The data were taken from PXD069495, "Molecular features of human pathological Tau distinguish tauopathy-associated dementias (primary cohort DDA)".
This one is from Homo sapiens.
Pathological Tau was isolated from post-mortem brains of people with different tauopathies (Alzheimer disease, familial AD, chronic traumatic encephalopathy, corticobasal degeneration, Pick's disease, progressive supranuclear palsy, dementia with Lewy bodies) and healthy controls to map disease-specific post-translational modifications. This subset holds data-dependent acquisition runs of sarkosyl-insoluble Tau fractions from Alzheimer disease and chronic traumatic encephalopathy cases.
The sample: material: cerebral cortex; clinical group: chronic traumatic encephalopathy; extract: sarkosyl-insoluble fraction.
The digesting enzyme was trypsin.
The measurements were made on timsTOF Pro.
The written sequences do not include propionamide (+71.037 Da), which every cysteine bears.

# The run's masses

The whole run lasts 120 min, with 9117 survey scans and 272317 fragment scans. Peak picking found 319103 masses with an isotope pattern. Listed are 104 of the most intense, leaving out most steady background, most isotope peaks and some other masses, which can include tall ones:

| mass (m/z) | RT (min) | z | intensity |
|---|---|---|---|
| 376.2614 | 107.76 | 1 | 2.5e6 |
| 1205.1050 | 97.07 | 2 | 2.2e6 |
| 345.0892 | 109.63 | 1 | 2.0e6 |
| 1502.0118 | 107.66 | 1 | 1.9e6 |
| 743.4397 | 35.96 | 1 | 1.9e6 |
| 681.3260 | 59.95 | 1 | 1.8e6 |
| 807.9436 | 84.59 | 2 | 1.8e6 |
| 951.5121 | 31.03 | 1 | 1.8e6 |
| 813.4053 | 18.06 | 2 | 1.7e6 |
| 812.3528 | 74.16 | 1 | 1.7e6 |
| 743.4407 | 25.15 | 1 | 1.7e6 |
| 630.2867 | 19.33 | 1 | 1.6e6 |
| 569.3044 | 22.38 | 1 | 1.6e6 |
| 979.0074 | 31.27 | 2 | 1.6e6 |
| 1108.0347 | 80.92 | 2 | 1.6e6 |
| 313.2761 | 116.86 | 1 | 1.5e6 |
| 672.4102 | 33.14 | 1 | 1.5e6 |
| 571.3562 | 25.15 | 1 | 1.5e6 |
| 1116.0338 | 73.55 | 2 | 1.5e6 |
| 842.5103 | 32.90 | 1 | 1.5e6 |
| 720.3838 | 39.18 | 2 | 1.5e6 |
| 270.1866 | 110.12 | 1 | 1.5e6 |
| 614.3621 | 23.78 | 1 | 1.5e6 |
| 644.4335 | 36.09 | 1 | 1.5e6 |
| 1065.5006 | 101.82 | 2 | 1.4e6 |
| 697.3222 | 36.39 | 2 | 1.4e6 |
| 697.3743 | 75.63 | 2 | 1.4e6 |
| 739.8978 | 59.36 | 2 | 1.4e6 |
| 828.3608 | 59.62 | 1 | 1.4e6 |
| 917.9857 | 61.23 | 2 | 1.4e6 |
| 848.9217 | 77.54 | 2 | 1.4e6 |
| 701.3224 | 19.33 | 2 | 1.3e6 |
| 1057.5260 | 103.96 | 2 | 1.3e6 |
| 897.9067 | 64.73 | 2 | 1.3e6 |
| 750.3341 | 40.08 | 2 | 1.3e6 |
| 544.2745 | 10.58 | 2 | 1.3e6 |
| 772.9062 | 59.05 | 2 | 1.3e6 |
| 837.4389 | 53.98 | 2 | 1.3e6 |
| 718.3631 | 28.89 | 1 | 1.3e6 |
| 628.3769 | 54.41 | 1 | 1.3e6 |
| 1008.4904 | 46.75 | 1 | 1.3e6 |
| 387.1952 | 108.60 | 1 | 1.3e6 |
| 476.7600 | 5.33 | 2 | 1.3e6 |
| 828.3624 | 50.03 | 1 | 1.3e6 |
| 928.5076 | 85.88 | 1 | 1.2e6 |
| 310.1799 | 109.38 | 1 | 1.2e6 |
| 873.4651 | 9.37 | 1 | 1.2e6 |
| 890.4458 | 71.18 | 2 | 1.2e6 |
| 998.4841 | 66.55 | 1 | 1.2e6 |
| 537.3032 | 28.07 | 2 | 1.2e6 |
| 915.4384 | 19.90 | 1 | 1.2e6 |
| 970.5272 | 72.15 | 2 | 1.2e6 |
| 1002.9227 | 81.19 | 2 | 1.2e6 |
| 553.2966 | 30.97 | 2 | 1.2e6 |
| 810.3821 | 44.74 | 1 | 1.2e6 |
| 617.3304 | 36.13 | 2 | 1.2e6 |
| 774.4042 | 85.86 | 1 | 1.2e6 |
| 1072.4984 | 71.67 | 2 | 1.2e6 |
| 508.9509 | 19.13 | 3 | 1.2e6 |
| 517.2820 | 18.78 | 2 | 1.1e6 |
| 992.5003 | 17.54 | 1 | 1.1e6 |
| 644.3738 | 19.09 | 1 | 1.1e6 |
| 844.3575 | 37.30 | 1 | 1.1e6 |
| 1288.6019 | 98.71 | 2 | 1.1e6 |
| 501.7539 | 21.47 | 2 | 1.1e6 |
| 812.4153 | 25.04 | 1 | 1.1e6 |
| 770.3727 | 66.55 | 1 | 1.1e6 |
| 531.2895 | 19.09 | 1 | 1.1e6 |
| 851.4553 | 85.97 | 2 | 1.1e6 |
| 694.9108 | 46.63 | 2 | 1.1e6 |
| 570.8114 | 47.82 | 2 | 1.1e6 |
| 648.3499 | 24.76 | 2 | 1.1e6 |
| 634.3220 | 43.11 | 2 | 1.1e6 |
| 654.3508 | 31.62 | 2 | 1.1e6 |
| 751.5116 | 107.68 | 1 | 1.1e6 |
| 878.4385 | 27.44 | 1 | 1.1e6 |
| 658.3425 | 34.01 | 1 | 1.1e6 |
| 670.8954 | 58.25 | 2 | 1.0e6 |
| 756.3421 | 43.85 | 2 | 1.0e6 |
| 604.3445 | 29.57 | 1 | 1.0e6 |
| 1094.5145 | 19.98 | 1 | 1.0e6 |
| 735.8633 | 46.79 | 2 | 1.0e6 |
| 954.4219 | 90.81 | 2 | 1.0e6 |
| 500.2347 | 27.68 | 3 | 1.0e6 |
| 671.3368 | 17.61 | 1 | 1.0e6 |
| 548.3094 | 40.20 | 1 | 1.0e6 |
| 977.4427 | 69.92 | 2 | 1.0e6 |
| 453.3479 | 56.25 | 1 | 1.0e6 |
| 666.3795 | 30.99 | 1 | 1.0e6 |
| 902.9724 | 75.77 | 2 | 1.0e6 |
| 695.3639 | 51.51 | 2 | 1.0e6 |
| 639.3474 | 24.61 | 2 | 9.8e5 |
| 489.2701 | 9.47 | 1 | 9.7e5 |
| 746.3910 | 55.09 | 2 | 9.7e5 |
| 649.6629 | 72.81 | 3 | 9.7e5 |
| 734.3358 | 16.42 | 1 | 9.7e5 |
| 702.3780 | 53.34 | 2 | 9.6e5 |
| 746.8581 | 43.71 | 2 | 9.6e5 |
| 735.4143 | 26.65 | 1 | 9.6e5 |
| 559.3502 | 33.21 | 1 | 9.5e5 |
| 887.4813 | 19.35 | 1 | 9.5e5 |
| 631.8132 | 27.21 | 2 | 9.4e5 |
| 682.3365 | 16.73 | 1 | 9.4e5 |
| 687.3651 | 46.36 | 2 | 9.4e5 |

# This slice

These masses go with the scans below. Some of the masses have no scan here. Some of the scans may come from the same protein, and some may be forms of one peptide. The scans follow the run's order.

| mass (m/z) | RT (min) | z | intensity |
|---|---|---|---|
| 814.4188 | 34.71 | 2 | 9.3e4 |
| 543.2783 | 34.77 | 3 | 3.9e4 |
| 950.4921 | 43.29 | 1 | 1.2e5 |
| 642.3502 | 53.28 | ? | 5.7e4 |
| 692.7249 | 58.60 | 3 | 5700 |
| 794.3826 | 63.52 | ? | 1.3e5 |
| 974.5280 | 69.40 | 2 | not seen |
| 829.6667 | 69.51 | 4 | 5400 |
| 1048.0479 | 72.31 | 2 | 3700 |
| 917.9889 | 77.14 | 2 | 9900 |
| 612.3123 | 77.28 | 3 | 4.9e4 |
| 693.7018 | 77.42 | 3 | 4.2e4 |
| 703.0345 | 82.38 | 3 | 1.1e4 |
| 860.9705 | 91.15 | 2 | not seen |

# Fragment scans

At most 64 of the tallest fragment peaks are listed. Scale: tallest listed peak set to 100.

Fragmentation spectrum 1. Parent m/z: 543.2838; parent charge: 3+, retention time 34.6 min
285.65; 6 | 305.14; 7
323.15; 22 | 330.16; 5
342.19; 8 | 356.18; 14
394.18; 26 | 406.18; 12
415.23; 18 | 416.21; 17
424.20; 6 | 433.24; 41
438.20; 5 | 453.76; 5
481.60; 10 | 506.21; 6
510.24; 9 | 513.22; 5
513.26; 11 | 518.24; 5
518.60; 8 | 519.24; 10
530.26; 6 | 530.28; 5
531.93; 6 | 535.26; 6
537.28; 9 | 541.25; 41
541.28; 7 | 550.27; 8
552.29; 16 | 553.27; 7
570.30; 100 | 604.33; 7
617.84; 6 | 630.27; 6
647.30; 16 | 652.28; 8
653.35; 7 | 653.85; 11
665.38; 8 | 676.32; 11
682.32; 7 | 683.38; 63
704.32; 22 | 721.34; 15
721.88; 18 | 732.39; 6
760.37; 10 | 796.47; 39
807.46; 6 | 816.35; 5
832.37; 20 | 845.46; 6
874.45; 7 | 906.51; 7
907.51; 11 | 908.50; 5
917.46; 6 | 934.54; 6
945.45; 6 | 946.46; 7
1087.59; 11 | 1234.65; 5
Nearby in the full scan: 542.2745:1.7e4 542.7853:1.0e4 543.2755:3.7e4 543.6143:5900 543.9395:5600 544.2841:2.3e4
Peak assignments: 433.24 is y4, 570.30 is y5 +H, 285.65 is y5^2, 683.38 is y6 +I, 342.19 is y6^2, 796.47 is y7 +L, 1087.59 is y9 +YQ, 1234.65 is y10 +F, 617.84 is y10^2, 653.35 is y11^2 +A, 721.88 is y12^2 +H, 323.15 is b3 +GQH, 394.18 is b4 +A, 541.25 is b5 +F, 704.32 is b6 +Y, 832.37 is b7 +Q, 945.45 is b8 +L, 415.23 is y4-18, 416.21 is y4-17, 552.29 is y5-18, 553.27 is y5-17, 665.38 is y6-18, 906.51 is y8-18, 907.51 is y8-17, 453.76 is y8-18^2, 305.14 is b3-18, 682.32 is b12-17^2, 676.32 is a6, 917.46 is a8, 537.28 is p-18^3, 424.20 is int HQGT, 510.24 is int AFYQ, 519.24 is int HAFY, 946.46 is b8 isotope
Call: GQHAFYQLIHQGTK (confidence 99%)

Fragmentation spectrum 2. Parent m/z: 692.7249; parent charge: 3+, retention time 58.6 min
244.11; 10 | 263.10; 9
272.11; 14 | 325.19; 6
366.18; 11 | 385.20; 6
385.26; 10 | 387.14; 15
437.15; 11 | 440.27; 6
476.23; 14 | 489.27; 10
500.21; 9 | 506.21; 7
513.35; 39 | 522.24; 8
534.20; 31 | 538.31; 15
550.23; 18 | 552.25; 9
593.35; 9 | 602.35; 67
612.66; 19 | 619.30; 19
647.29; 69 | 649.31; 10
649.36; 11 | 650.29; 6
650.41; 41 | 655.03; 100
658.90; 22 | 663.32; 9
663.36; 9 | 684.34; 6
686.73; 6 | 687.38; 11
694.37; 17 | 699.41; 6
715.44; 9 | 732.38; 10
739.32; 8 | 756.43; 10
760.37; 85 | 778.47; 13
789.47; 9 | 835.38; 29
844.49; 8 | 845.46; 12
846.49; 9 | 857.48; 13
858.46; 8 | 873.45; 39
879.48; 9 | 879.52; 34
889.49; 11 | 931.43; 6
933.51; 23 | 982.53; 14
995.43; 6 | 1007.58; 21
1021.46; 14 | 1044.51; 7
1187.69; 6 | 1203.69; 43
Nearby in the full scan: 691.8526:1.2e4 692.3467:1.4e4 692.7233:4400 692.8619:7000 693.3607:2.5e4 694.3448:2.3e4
Peak assignments: 513.35 is y4, 650.41 is y5 +H, 778.47 is y6 +Q, 879.52 is y7 +T, 440.27 is y7^2, 1007.58 is y8 +Q, 1203.69 is y10 +PV, 602.35 is y10^2, 658.90 is y11^2 +I, 715.44 is y12^2 +L, 846.49 is y14^2 +DF, 933.51 is y15^2 +C, 655.03 is y16^3 +P, 385.20 is b3 +IPC, 500.21 is b4 +D, 647.29 is b5 +F, 760.37 is b6 +L, 873.45 is b7 +I, 593.35 is y10-18^2, 732.38 is a6, 845.46 is a7, 686.73 is p-18^3, 244.11 is int PC-28, 263.10 is int DF, 272.11 is int PC, 387.14 is int PCD, 437.15 is int CDF, 489.27 is int DFLI, 534.20 is int PCDF, 550.23 is int CDFL
Call: IPCDFLIPVQTQHPIRK (confidence 99%)

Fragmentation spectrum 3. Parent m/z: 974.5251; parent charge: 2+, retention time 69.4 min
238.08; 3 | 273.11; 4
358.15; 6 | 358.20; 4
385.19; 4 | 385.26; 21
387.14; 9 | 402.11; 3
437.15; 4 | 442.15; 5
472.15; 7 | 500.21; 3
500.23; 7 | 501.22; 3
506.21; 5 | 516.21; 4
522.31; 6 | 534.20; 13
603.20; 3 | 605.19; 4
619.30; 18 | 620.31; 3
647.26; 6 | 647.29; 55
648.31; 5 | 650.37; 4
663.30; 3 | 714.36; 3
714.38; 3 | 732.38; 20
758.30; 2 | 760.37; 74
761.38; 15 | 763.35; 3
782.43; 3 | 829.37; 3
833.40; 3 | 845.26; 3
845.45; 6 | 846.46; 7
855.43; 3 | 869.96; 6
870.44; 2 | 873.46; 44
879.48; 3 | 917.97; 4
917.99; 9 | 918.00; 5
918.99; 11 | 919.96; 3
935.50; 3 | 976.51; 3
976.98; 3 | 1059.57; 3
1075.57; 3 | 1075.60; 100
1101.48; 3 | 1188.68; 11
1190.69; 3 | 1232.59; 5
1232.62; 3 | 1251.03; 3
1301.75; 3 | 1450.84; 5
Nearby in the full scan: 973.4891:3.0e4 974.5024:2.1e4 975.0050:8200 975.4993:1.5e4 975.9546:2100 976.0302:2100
Relative to scan 2, the neutral mass is about 128.12 Da lighter. The peaks in common include that scan's b3, b4, b5, b6 and b7. Shifted by that mass, divided by the ion's charge: that scan's y8 to 879.48 (y7 here), y10 to 1075.60 (y9 here), y14^2 to 782.43 (y13^2 here).
Peak assignments: 385.26 is y3 +PIR, 522.31 is y4 +H, 650.37 is y5 +Q, 879.48 is y7 +QT, 1075.60 is y9 +PV, 1188.68 is y10 +I, 1301.75 is y11 +L, 782.43 is y13^2 +DF, 917.99 is y15^2 +PC, 385.19 is b3 +IPC, 500.21 is b4 +D, 647.29 is b5 +F, 760.37 is b6 +L, 873.46 is b7 +I, 855.43 is b7-18, 732.38 is a6, 845.45 is a7, 437.15 is int CDF
Call: IPCDFLIPVQTQHPIR (confidence 99%)

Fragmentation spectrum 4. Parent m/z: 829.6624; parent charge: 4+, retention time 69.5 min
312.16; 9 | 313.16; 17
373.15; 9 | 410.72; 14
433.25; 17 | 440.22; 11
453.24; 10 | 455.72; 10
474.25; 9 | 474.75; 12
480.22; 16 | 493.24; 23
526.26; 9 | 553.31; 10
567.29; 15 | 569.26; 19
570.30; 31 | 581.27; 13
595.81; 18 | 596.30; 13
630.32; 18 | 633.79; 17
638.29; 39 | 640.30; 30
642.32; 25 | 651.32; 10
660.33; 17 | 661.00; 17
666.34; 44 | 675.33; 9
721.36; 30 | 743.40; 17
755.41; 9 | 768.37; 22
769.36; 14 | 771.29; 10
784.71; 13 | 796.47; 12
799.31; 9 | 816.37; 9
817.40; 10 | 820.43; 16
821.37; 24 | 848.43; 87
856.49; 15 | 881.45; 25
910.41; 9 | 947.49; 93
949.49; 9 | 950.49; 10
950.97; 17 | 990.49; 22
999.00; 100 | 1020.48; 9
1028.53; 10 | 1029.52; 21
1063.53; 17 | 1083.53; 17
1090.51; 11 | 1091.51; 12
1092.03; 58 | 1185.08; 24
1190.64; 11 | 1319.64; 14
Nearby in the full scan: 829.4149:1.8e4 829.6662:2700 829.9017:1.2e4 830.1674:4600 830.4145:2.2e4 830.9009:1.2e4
Peak assignments: 570.30 is y5, 796.47 is y7 +LI, 950.49 is y17^2, 999.00 is y18^2 +P, 666.34 is y18^3, 1063.53 is y19^2 +E, 1092.03 is y20^2 +G, 1185.08 is y21^2 +W, 480.22 is b4, 581.27 is b5 +T, 638.29 is b6 +G, 848.43 is b8 +PI, 947.49 is b9 +V, 474.25 is b9^2, 567.29 is b10^2 +W, 595.81 is b11^2 +G, 1319.64 is b12 +E, 660.33 is b12^2, 990.49 is y18-17^2, 1083.53 is y20-17^2, 651.32 is b12-18^2, 820.43 is a8, 373.15 is int WGE, 553.31 is int PIVWG
Call: VDHQTGPIVWGEPGTNGQHAFYQLIHQGTK (confidence 90%)

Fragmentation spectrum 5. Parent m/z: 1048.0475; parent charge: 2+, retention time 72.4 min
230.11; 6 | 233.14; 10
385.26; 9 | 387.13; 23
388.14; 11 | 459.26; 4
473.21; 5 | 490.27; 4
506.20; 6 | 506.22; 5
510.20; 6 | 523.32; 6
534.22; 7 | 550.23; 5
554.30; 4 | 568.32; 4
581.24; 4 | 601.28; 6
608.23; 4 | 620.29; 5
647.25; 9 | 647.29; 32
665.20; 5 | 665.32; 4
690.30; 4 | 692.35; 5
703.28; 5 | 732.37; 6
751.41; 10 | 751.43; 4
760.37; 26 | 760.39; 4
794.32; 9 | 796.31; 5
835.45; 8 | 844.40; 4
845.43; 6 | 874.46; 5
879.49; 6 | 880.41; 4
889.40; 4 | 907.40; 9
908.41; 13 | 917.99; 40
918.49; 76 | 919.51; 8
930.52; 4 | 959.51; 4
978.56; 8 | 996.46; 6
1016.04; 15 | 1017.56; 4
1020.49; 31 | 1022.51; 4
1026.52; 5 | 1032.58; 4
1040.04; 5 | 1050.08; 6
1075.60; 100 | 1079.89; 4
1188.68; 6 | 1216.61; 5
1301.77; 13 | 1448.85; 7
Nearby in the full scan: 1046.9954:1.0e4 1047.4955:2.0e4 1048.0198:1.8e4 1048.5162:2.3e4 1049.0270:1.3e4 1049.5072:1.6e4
Compared with scan 3, this peptide measures about 147.04 Da heavier. The peaks in common include that scan's y3, y7, y9, y10, y11 and y15^2. Moved by the same mass: that scan's b4 to 647.25 (b5 here), b5 to 794.32 (b6 here), b6 to 907.40 (b7 here), b7 to 1020.49 (b8 here).
Peak assignments: 385.26 is y3 +PIR, 751.41 is y6 +TQH, 879.49 is y7 +Q, 978.56 is y8 +V, 1075.60 is y9 +P, 1188.68 is y10 +I, 1301.77 is y11 +L, 1448.85 is y12 +F, 917.99 is y15^2 +PCD, 647.25 is b5, 794.32 is b6 +F, 907.40 is b7 +L, 1020.49 is b8 +I, 1216.61 is b10 +PV, 889.40 is b7-18, 233.14 is a2, 230.11 is int QT, 387.13 is int PCD, 550.23 is int CDFL, 554.30 is int PVQTQ, 647.29 is int PCDFL, 760.37 is int PCDFLI, 918.49 is y15^2 isotope
Call: M(ox)IPCDFLIPVQTQHPIR (confidence 99%)

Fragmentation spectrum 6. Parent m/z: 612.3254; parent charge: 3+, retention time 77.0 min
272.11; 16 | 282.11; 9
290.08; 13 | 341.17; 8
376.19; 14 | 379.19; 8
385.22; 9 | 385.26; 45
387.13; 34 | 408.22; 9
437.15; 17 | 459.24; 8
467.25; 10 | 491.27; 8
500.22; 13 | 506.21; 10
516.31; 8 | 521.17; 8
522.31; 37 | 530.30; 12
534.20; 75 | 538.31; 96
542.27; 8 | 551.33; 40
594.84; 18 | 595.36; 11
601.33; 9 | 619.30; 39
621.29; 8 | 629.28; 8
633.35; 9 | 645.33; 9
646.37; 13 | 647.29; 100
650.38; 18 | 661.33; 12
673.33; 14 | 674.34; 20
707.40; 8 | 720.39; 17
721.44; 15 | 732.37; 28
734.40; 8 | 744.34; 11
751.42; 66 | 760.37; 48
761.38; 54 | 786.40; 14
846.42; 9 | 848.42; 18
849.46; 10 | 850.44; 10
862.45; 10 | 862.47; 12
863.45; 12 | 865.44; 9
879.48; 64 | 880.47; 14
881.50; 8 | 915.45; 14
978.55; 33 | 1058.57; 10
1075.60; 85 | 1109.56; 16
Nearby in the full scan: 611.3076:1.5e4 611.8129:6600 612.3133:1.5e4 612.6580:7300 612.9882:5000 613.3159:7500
Compared with scan 3, this peptide measures about 113.08 Da lighter. Recurring here: scan 3's y3, y4, y5, y7 and y9. Shifted by that mass: that scan's b3 to 272.11 (b2 here), b4 to 387.13 (b3 here), b5 to 534.20 (b4 here), b6 to 647.29 (b5 here), b7 to 760.37 (b6 here).
Peak assignments: 385.26 is y3 +PIR, 522.31 is y4 +H, 650.38 is y5 +Q, 751.42 is y6 +T, 879.48 is y7 +Q, 978.55 is y8 +V, 1075.60 is y9 +P, 538.31 is y9^2, 594.84 is y10^2 +I, 272.11 is b2 +PC, 387.13 is b3 +D, 534.20 is b4 +F, 647.29 is b5 +L, 760.37 is b6 +I, 633.35 is y5-17, 734.40 is y6-17, 862.45 is y7-17, 1058.57 is y9-17, 629.28 is b5-18, 619.30 is a5, 732.37 is a6, 290.08 is int CD, 376.19 is int DFL
Call: PCDFLIPVQTQHPIR (confidence 99%)

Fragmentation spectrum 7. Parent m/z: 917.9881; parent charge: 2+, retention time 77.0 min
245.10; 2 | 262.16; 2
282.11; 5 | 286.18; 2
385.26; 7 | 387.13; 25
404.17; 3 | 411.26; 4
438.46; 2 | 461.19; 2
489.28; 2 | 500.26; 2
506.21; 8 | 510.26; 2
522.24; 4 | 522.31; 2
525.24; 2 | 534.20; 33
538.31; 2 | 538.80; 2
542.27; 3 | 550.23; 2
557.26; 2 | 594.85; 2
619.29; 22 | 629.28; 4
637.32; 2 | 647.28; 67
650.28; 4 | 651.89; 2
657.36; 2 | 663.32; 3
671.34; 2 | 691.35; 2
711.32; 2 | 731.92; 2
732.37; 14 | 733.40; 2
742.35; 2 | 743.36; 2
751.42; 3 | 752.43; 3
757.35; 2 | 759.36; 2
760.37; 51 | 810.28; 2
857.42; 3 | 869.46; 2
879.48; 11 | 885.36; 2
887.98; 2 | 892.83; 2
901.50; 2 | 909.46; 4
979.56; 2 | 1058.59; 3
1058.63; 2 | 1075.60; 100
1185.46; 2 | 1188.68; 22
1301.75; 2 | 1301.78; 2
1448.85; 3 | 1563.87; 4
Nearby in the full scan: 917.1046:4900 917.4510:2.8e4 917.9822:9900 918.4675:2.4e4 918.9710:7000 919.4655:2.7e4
The same neutral mass as scan 6, at another charge and at about the same time. The peaks in common include that scan's b6, y3, y4, y6, y7, y9, y9^2 and y10^2.
Peak assignments: 385.26 is y3 +PIR, 522.31 is y4 +H, 751.42 is y6 +TQ, 879.48 is y7 +Q, 1075.60 is y9 +PV, 538.31 is y9^2, 1188.68 is y10 +I, 594.85 is y10^2, 1301.78 is y11 +L, 1448.85 is y12 +F, 1563.87 is y13 +D, 869.46 is y14^2 +C, 387.13 is b3 +PCD, 534.20 is b4 +F, 647.28 is b5 +L, 760.37 is b6 +I, 857.42 is b7 +P, 733.40 is y6-18, 1058.59 is y9-17, 629.28 is b5-18, 742.35 is b6-18, 619.29 is a5, 732.37 is a6, 909.46 is p-17^2, 550.23 is int CDFL, 691.35 is int PVQTQH
Call: PCDFLIPVQTQHPIR (confidence 99%)

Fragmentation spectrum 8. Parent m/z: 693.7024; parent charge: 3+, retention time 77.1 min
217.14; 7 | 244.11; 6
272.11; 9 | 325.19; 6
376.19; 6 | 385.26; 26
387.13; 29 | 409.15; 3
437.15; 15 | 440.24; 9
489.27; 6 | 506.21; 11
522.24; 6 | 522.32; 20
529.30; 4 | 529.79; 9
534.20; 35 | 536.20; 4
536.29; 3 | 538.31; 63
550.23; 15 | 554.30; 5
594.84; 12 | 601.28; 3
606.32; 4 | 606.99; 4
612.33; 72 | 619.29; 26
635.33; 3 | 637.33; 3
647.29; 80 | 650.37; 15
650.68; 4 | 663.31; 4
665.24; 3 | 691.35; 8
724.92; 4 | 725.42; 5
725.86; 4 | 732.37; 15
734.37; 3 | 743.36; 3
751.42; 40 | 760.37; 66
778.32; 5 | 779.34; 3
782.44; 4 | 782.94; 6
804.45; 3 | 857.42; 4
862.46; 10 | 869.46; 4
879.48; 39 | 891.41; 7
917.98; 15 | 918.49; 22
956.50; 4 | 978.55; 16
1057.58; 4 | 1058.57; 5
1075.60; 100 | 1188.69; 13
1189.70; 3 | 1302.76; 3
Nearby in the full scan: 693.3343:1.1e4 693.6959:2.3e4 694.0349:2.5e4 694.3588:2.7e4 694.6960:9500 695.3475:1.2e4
Compared with scan 5, this peptide measures about 16.00 Da lighter. The peaks in common include scan 5's y3, y6, y7, y8, y9, y10 and y15^2. Shifted by that mass: that scan's b6 to 778.32, b7 to 891.41.
Peak assignments: 385.26 is y3 +PIR, 522.32 is y4 +H, 650.37 is y5 +Q, 751.42 is y6 +T, 879.48 is y7 +Q, 440.24 is y7^2, 978.55 is y8 +V, 1075.60 is y9 +P, 538.31 is y9^2, 1188.69 is y10 +I, 594.84 is y10^2, 724.92 is y12^2 +FL, 782.44 is y13^2 +D, 869.46 is y14^2 +C, 917.98 is y15^2 +P, 612.33 is y15^3, 778.32 is b6, 891.41 is b7 +L, 862.46 is y7-17, 1057.58 is y9-18, 1058.57 is y9-17, 529.30 is y9-18^2, 529.79 is y9-17^2, 217.14 is a2, 244.11 is int PC-28, 272.11 is int PC, 325.19 is int PVQ, 376.19 is int DFL, 387.13 is int PCD, 437.15 is int CDF, 489.27 is int DFLI, 534.20 is int PCDF, 550.23 is int CDFL, 554.30 is int PVQTQ, 647.29 is int PCDFL, 691.35 is int PVQTQH, 760.37 is int PCDFLI, 725.42 is y12^2 isotope, 782.94 is y13^2 isotope, 918.49 is y15^2 isotope
Call: MIPCDFLIPVQTQHPIR (confidence 99%)

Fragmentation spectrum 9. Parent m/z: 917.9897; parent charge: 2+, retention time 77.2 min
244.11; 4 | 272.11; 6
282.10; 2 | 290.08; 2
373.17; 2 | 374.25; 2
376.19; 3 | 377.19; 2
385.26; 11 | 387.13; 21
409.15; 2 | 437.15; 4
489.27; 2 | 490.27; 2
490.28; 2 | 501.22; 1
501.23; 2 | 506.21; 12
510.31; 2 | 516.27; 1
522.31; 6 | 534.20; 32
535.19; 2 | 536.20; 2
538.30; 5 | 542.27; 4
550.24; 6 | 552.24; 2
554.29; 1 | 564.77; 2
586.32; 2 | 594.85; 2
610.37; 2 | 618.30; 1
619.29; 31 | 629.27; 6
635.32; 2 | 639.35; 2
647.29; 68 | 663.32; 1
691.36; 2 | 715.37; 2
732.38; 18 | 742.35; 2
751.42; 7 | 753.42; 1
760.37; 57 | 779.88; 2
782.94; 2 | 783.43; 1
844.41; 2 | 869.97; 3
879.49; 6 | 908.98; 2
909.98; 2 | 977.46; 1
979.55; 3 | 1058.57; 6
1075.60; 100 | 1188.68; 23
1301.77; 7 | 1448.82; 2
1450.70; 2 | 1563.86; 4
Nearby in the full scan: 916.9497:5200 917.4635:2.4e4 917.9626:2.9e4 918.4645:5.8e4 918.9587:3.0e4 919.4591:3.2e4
The same precursor as scan 7 and at about the same time. Shared peaks include scan 7's y7, y9, y9^2, y10, y10^2, y11, y12 and y13.
Peak assignments: 385.26 is y3 +PIR, 522.31 is y4 +H, 751.42 is y6 +TQ, 879.49 is y7 +Q, 1075.60 is y9 +PV, 538.30 is y9^2, 1188.68 is y10 +I, 594.85 is y10^2, 1301.77 is y11 +L, 1448.82 is y12 +F, 1563.86 is y13 +D, 272.11 is b2 +PC, 387.13 is b3 +D, 534.20 is b4 +F, 647.29 is b5 +L, 760.37 is b6 +I, 1450.70 is b12, 1058.57 is y9-17, 586.32 is y10-17^2, 629.27 is b5-18, 742.35 is b6-18, 244.11 is a2, 506.21 is a4, 619.29 is a5, 732.38 is a6, 908.98 is p-18^2, 290.08 is int CD, 376.19 is int DFL, 437.15 is int CDF, 489.27 is int DFLI, 554.29 is int PVQTQ
Call: PCDFLIPVQTQHPIR (confidence 99%)

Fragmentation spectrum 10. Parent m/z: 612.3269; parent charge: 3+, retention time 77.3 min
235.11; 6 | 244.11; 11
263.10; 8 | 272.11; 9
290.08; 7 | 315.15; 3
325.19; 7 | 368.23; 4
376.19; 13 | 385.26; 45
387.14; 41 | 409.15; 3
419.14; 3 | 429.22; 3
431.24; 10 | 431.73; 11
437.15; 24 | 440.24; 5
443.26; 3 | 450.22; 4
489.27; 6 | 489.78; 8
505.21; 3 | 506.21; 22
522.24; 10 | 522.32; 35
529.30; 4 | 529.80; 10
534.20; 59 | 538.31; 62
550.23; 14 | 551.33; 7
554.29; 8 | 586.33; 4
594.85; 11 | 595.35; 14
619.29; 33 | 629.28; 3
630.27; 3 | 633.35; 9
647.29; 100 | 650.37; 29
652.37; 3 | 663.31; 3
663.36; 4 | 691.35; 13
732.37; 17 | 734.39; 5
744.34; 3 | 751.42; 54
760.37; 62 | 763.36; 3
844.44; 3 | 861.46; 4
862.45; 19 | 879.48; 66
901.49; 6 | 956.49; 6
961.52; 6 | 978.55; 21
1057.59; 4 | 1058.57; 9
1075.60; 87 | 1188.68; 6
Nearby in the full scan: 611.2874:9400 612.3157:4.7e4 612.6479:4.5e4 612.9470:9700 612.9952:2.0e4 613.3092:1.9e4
Same neutral mass as scan 7, in a different charge state and at about the same time. The peaks in common include that scan's y3, y4, y6, y7, y9, y9^2, y10 and y10^2.
Peak assignments: 385.26 is y3 +PIR, 522.32 is y4 +H, 650.37 is y5 +Q, 751.42 is y6 +T, 879.48 is y7 +Q, 440.24 is y7^2, 978.55 is y8 +V, 489.78 is y8^2, 1075.60 is y9 +P, 538.31 is y9^2, 1188.68 is y10 +I, 594.85 is y10^2, 272.11 is b2 +PC, 387.14 is b3 +D, 534.20 is b4 +F, 647.29 is b5 +L, 760.37 is b6 +I, 956.49 is b8 +PV, 368.23 is y3-17, 633.35 is y5-17, 734.39 is y6-17, 861.46 is y7-18, 862.45 is y7-17, 431.24 is y7-18^2, 431.73 is y7-17^2, 961.52 is y8-17, 1057.59 is y9-18, 1058.57 is y9-17, 529.30 is y9-18^2, 529.80 is y9-17^2, 586.33 is y10-17^2, 629.28 is b5-18, 244.11 is a2, 506.21 is a4, 619.29 is a5, 732.37 is a6, 235.11 is int DF-28, 263.10 is int DF, 290.08 is int CD, 325.19 is int PVQ, 376.19 is int DFL, 437.15 is int CDF, 489.27 is int DFLI, 550.23 is int CDFL, 554.29 is int PVQTQ, 691.35 is int PVQTQH, 595.35 is y10^2 isotope
Call: PCDFLIPVQTQHPIR (confidence 99%)

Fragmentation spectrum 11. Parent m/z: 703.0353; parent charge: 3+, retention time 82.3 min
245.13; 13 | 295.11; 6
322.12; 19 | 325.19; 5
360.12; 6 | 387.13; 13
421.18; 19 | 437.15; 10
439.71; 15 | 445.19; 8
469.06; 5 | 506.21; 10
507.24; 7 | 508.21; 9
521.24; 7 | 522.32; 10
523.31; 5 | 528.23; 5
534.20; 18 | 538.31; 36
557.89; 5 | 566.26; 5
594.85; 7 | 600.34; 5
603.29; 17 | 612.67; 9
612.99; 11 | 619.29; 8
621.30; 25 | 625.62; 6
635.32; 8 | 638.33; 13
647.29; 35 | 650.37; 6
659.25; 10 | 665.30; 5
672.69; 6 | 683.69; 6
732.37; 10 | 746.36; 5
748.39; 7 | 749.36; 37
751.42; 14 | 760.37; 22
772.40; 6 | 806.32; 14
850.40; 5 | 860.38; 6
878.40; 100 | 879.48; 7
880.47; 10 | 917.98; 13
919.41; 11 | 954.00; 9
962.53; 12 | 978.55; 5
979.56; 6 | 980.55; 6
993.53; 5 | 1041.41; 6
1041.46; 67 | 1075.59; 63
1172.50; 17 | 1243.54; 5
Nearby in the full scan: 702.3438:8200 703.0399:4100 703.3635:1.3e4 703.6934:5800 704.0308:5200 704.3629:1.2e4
Relative to scan 8, this peptide measures about 28.00 Da heavier. Shared peaks include that scan's y5, y6, y7, y8, y9, y9^2, y10^2 and y15^2. Moved by the same mass: scan 8's b6 to 806.32, b7 to 919.41.
Peak assignments: 522.32 is y4, 650.37 is y5 +Q, 751.42 is y6 +T, 879.48 is y7 +Q, 978.55 is y8 +V, 1075.59 is y9 +P, 538.31 is y9^2, 594.85 is y10^2 +I, 917.98 is y15^2, 659.25 is b5, 806.32 is b6 +F, 919.41 is b7 +L, 245.13 is a2, 387.13 is int PCD, 437.15 is int CDF, 534.20 is int PCDF, 647.29 is int PCDFL, 760.37 is int PCDFLI, 979.56 is y8 isotope
Call: (fo)-MIPCDFLIPVQTQHPIR (confidence 80%)

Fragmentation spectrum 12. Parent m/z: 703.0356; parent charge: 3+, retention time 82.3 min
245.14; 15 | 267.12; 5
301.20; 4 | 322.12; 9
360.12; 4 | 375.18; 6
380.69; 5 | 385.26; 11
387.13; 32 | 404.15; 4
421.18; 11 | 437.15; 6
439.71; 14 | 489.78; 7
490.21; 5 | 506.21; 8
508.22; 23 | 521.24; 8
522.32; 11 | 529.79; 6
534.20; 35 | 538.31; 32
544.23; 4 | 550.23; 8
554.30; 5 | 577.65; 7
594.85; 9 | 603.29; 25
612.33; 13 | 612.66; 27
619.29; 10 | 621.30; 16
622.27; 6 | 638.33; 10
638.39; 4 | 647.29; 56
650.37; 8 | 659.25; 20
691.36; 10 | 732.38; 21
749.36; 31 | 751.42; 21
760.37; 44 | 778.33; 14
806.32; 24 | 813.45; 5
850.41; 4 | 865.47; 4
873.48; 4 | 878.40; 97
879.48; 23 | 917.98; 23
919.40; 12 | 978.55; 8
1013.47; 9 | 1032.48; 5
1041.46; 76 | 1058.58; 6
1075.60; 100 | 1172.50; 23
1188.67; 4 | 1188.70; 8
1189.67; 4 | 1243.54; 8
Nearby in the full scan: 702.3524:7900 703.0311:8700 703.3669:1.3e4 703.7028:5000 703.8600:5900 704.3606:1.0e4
Compared with scan 8, the neutral mass is about 28.00 Da heavier. Shared peaks include that scan's y7, y8, y9, y9^2, y10, y10^2, y15^2 and y15^3. Moved by the same mass: that scan's b6 to 806.32, b7 to 919.40.
Peak assignments: 385.26 is y3 +PIR, 522.32 is y4 +H, 650.37 is y5 +Q, 751.42 is y6 +T, 879.48 is y7 +Q, 978.55 is y8 +V, 489.78 is y8^2, 1075.60 is y9 +P, 538.31 is y9^2, 1188.67 is y10 +I, 594.85 is y10^2, 917.98 is y15^2, 612.33 is y15^3, 544.23 is b4, 659.25 is b5 +D, 806.32 is b6 +F, 919.40 is b7 +L, 1032.48 is b8 +I, 1058.58 is y9-17, 529.79 is y9-17^2, 245.14 is a2, 778.33 is a6, 387.13 is int PCD, 437.15 is int CDF, 534.20 is int PCDF, 550.23 is int CDFL, 647.29 is int PCDFL, 691.36 is int PVQTQH, 760.37 is int PCDFLI, 612.66 is y15^3 isotope, 1189.67 is y10 isotope
Call: (fo)-MIPCDFLIPVQTQHPIR (confidence 85%)

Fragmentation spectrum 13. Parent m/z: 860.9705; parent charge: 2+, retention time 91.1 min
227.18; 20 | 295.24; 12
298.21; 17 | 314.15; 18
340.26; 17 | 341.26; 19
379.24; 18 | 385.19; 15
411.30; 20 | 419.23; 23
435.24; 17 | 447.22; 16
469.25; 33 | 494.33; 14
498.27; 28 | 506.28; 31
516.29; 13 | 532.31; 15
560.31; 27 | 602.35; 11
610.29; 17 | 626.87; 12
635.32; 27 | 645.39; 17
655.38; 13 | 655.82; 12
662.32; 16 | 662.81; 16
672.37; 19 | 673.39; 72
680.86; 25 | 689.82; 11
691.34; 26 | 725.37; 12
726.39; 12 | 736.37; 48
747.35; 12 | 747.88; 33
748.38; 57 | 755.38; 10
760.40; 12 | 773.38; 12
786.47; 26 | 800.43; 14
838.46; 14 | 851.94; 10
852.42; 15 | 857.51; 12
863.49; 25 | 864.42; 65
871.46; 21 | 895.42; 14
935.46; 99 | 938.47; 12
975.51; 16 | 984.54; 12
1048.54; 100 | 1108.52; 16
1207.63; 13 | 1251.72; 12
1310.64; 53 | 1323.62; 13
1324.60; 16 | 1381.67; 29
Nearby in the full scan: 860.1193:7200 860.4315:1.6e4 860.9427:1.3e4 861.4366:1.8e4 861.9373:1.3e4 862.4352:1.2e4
Peak assignments: 435.24 is y3 +LM(ox)R, 506.28 is y4 +A, 635.32 is y5 +E, 736.37 is y6 +T, 864.42 is y7 +Q, 935.46 is y8 +A, 1048.54 is y9 +L, 1310.64 is y11 +N(deam)F, 655.82 is y11^2, 1381.67 is y12 +A, 691.34 is y12^2, 747.88 is y13^2 +L, 227.18 is b2 +IL, 340.26 is b3 +L, 411.30 is b4 +A, 673.39 is b6 +N(deam)F, 786.47 is b7 +L, 857.51 is b8 +A, 672.37 is y6-64, 800.43 is y7-64, 871.46 is y8-64, 984.54 is y9-64, 655.38 is b6-18, 645.39 is a6, 298.21 is int LLA, 447.22 is int LAN(deam)F, 748.38 is y13^2 isotope
Call: ILLAN(deam)FLAQTEALM(ox)R (confidence 95%)

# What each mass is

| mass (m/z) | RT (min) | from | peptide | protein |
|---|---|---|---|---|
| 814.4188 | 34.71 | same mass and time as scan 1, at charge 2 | GQHAFYQLIHQGTK | GPI |
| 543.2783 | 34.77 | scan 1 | GQHAFYQLIHQGTK | GPI |
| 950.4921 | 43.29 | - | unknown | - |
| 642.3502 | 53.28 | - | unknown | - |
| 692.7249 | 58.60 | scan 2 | IPCDFLIPVQTQHPIRK | GPI |
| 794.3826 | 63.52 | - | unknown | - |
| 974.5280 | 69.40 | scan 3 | IPCDFLIPVQTQHPIR | GPI |
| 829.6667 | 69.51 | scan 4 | VDHQTGPIVWGEPGTNGQHAFYQLIHQGTK | GPI |
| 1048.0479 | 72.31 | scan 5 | M(ox)IPCDFLIPVQTQHPIR | GPI |
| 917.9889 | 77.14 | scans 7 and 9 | PCDFLIPVQTQHPIR | GPI |
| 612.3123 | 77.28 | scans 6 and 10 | PCDFLIPVQTQHPIR | GPI |
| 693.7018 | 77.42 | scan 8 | MIPCDFLIPVQTQHPIR | GPI |
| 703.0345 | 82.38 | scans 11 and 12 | (fo)-MIPCDFLIPVQTQHPIR | GPI |
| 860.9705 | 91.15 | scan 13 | ILLAN(deam)FLAQTEALM(ox)R | GPI |

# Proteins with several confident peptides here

- Scans 1, 2, 3, 4, 5, 6, 7, 8, 9, 10, 12 and 13: 7 peptides of Glucose-6-phosphate isomerase (GPI, P06744). These scans cover residues 371-418 and 424-438 of its 558 residues. Scan 11 may belong here too.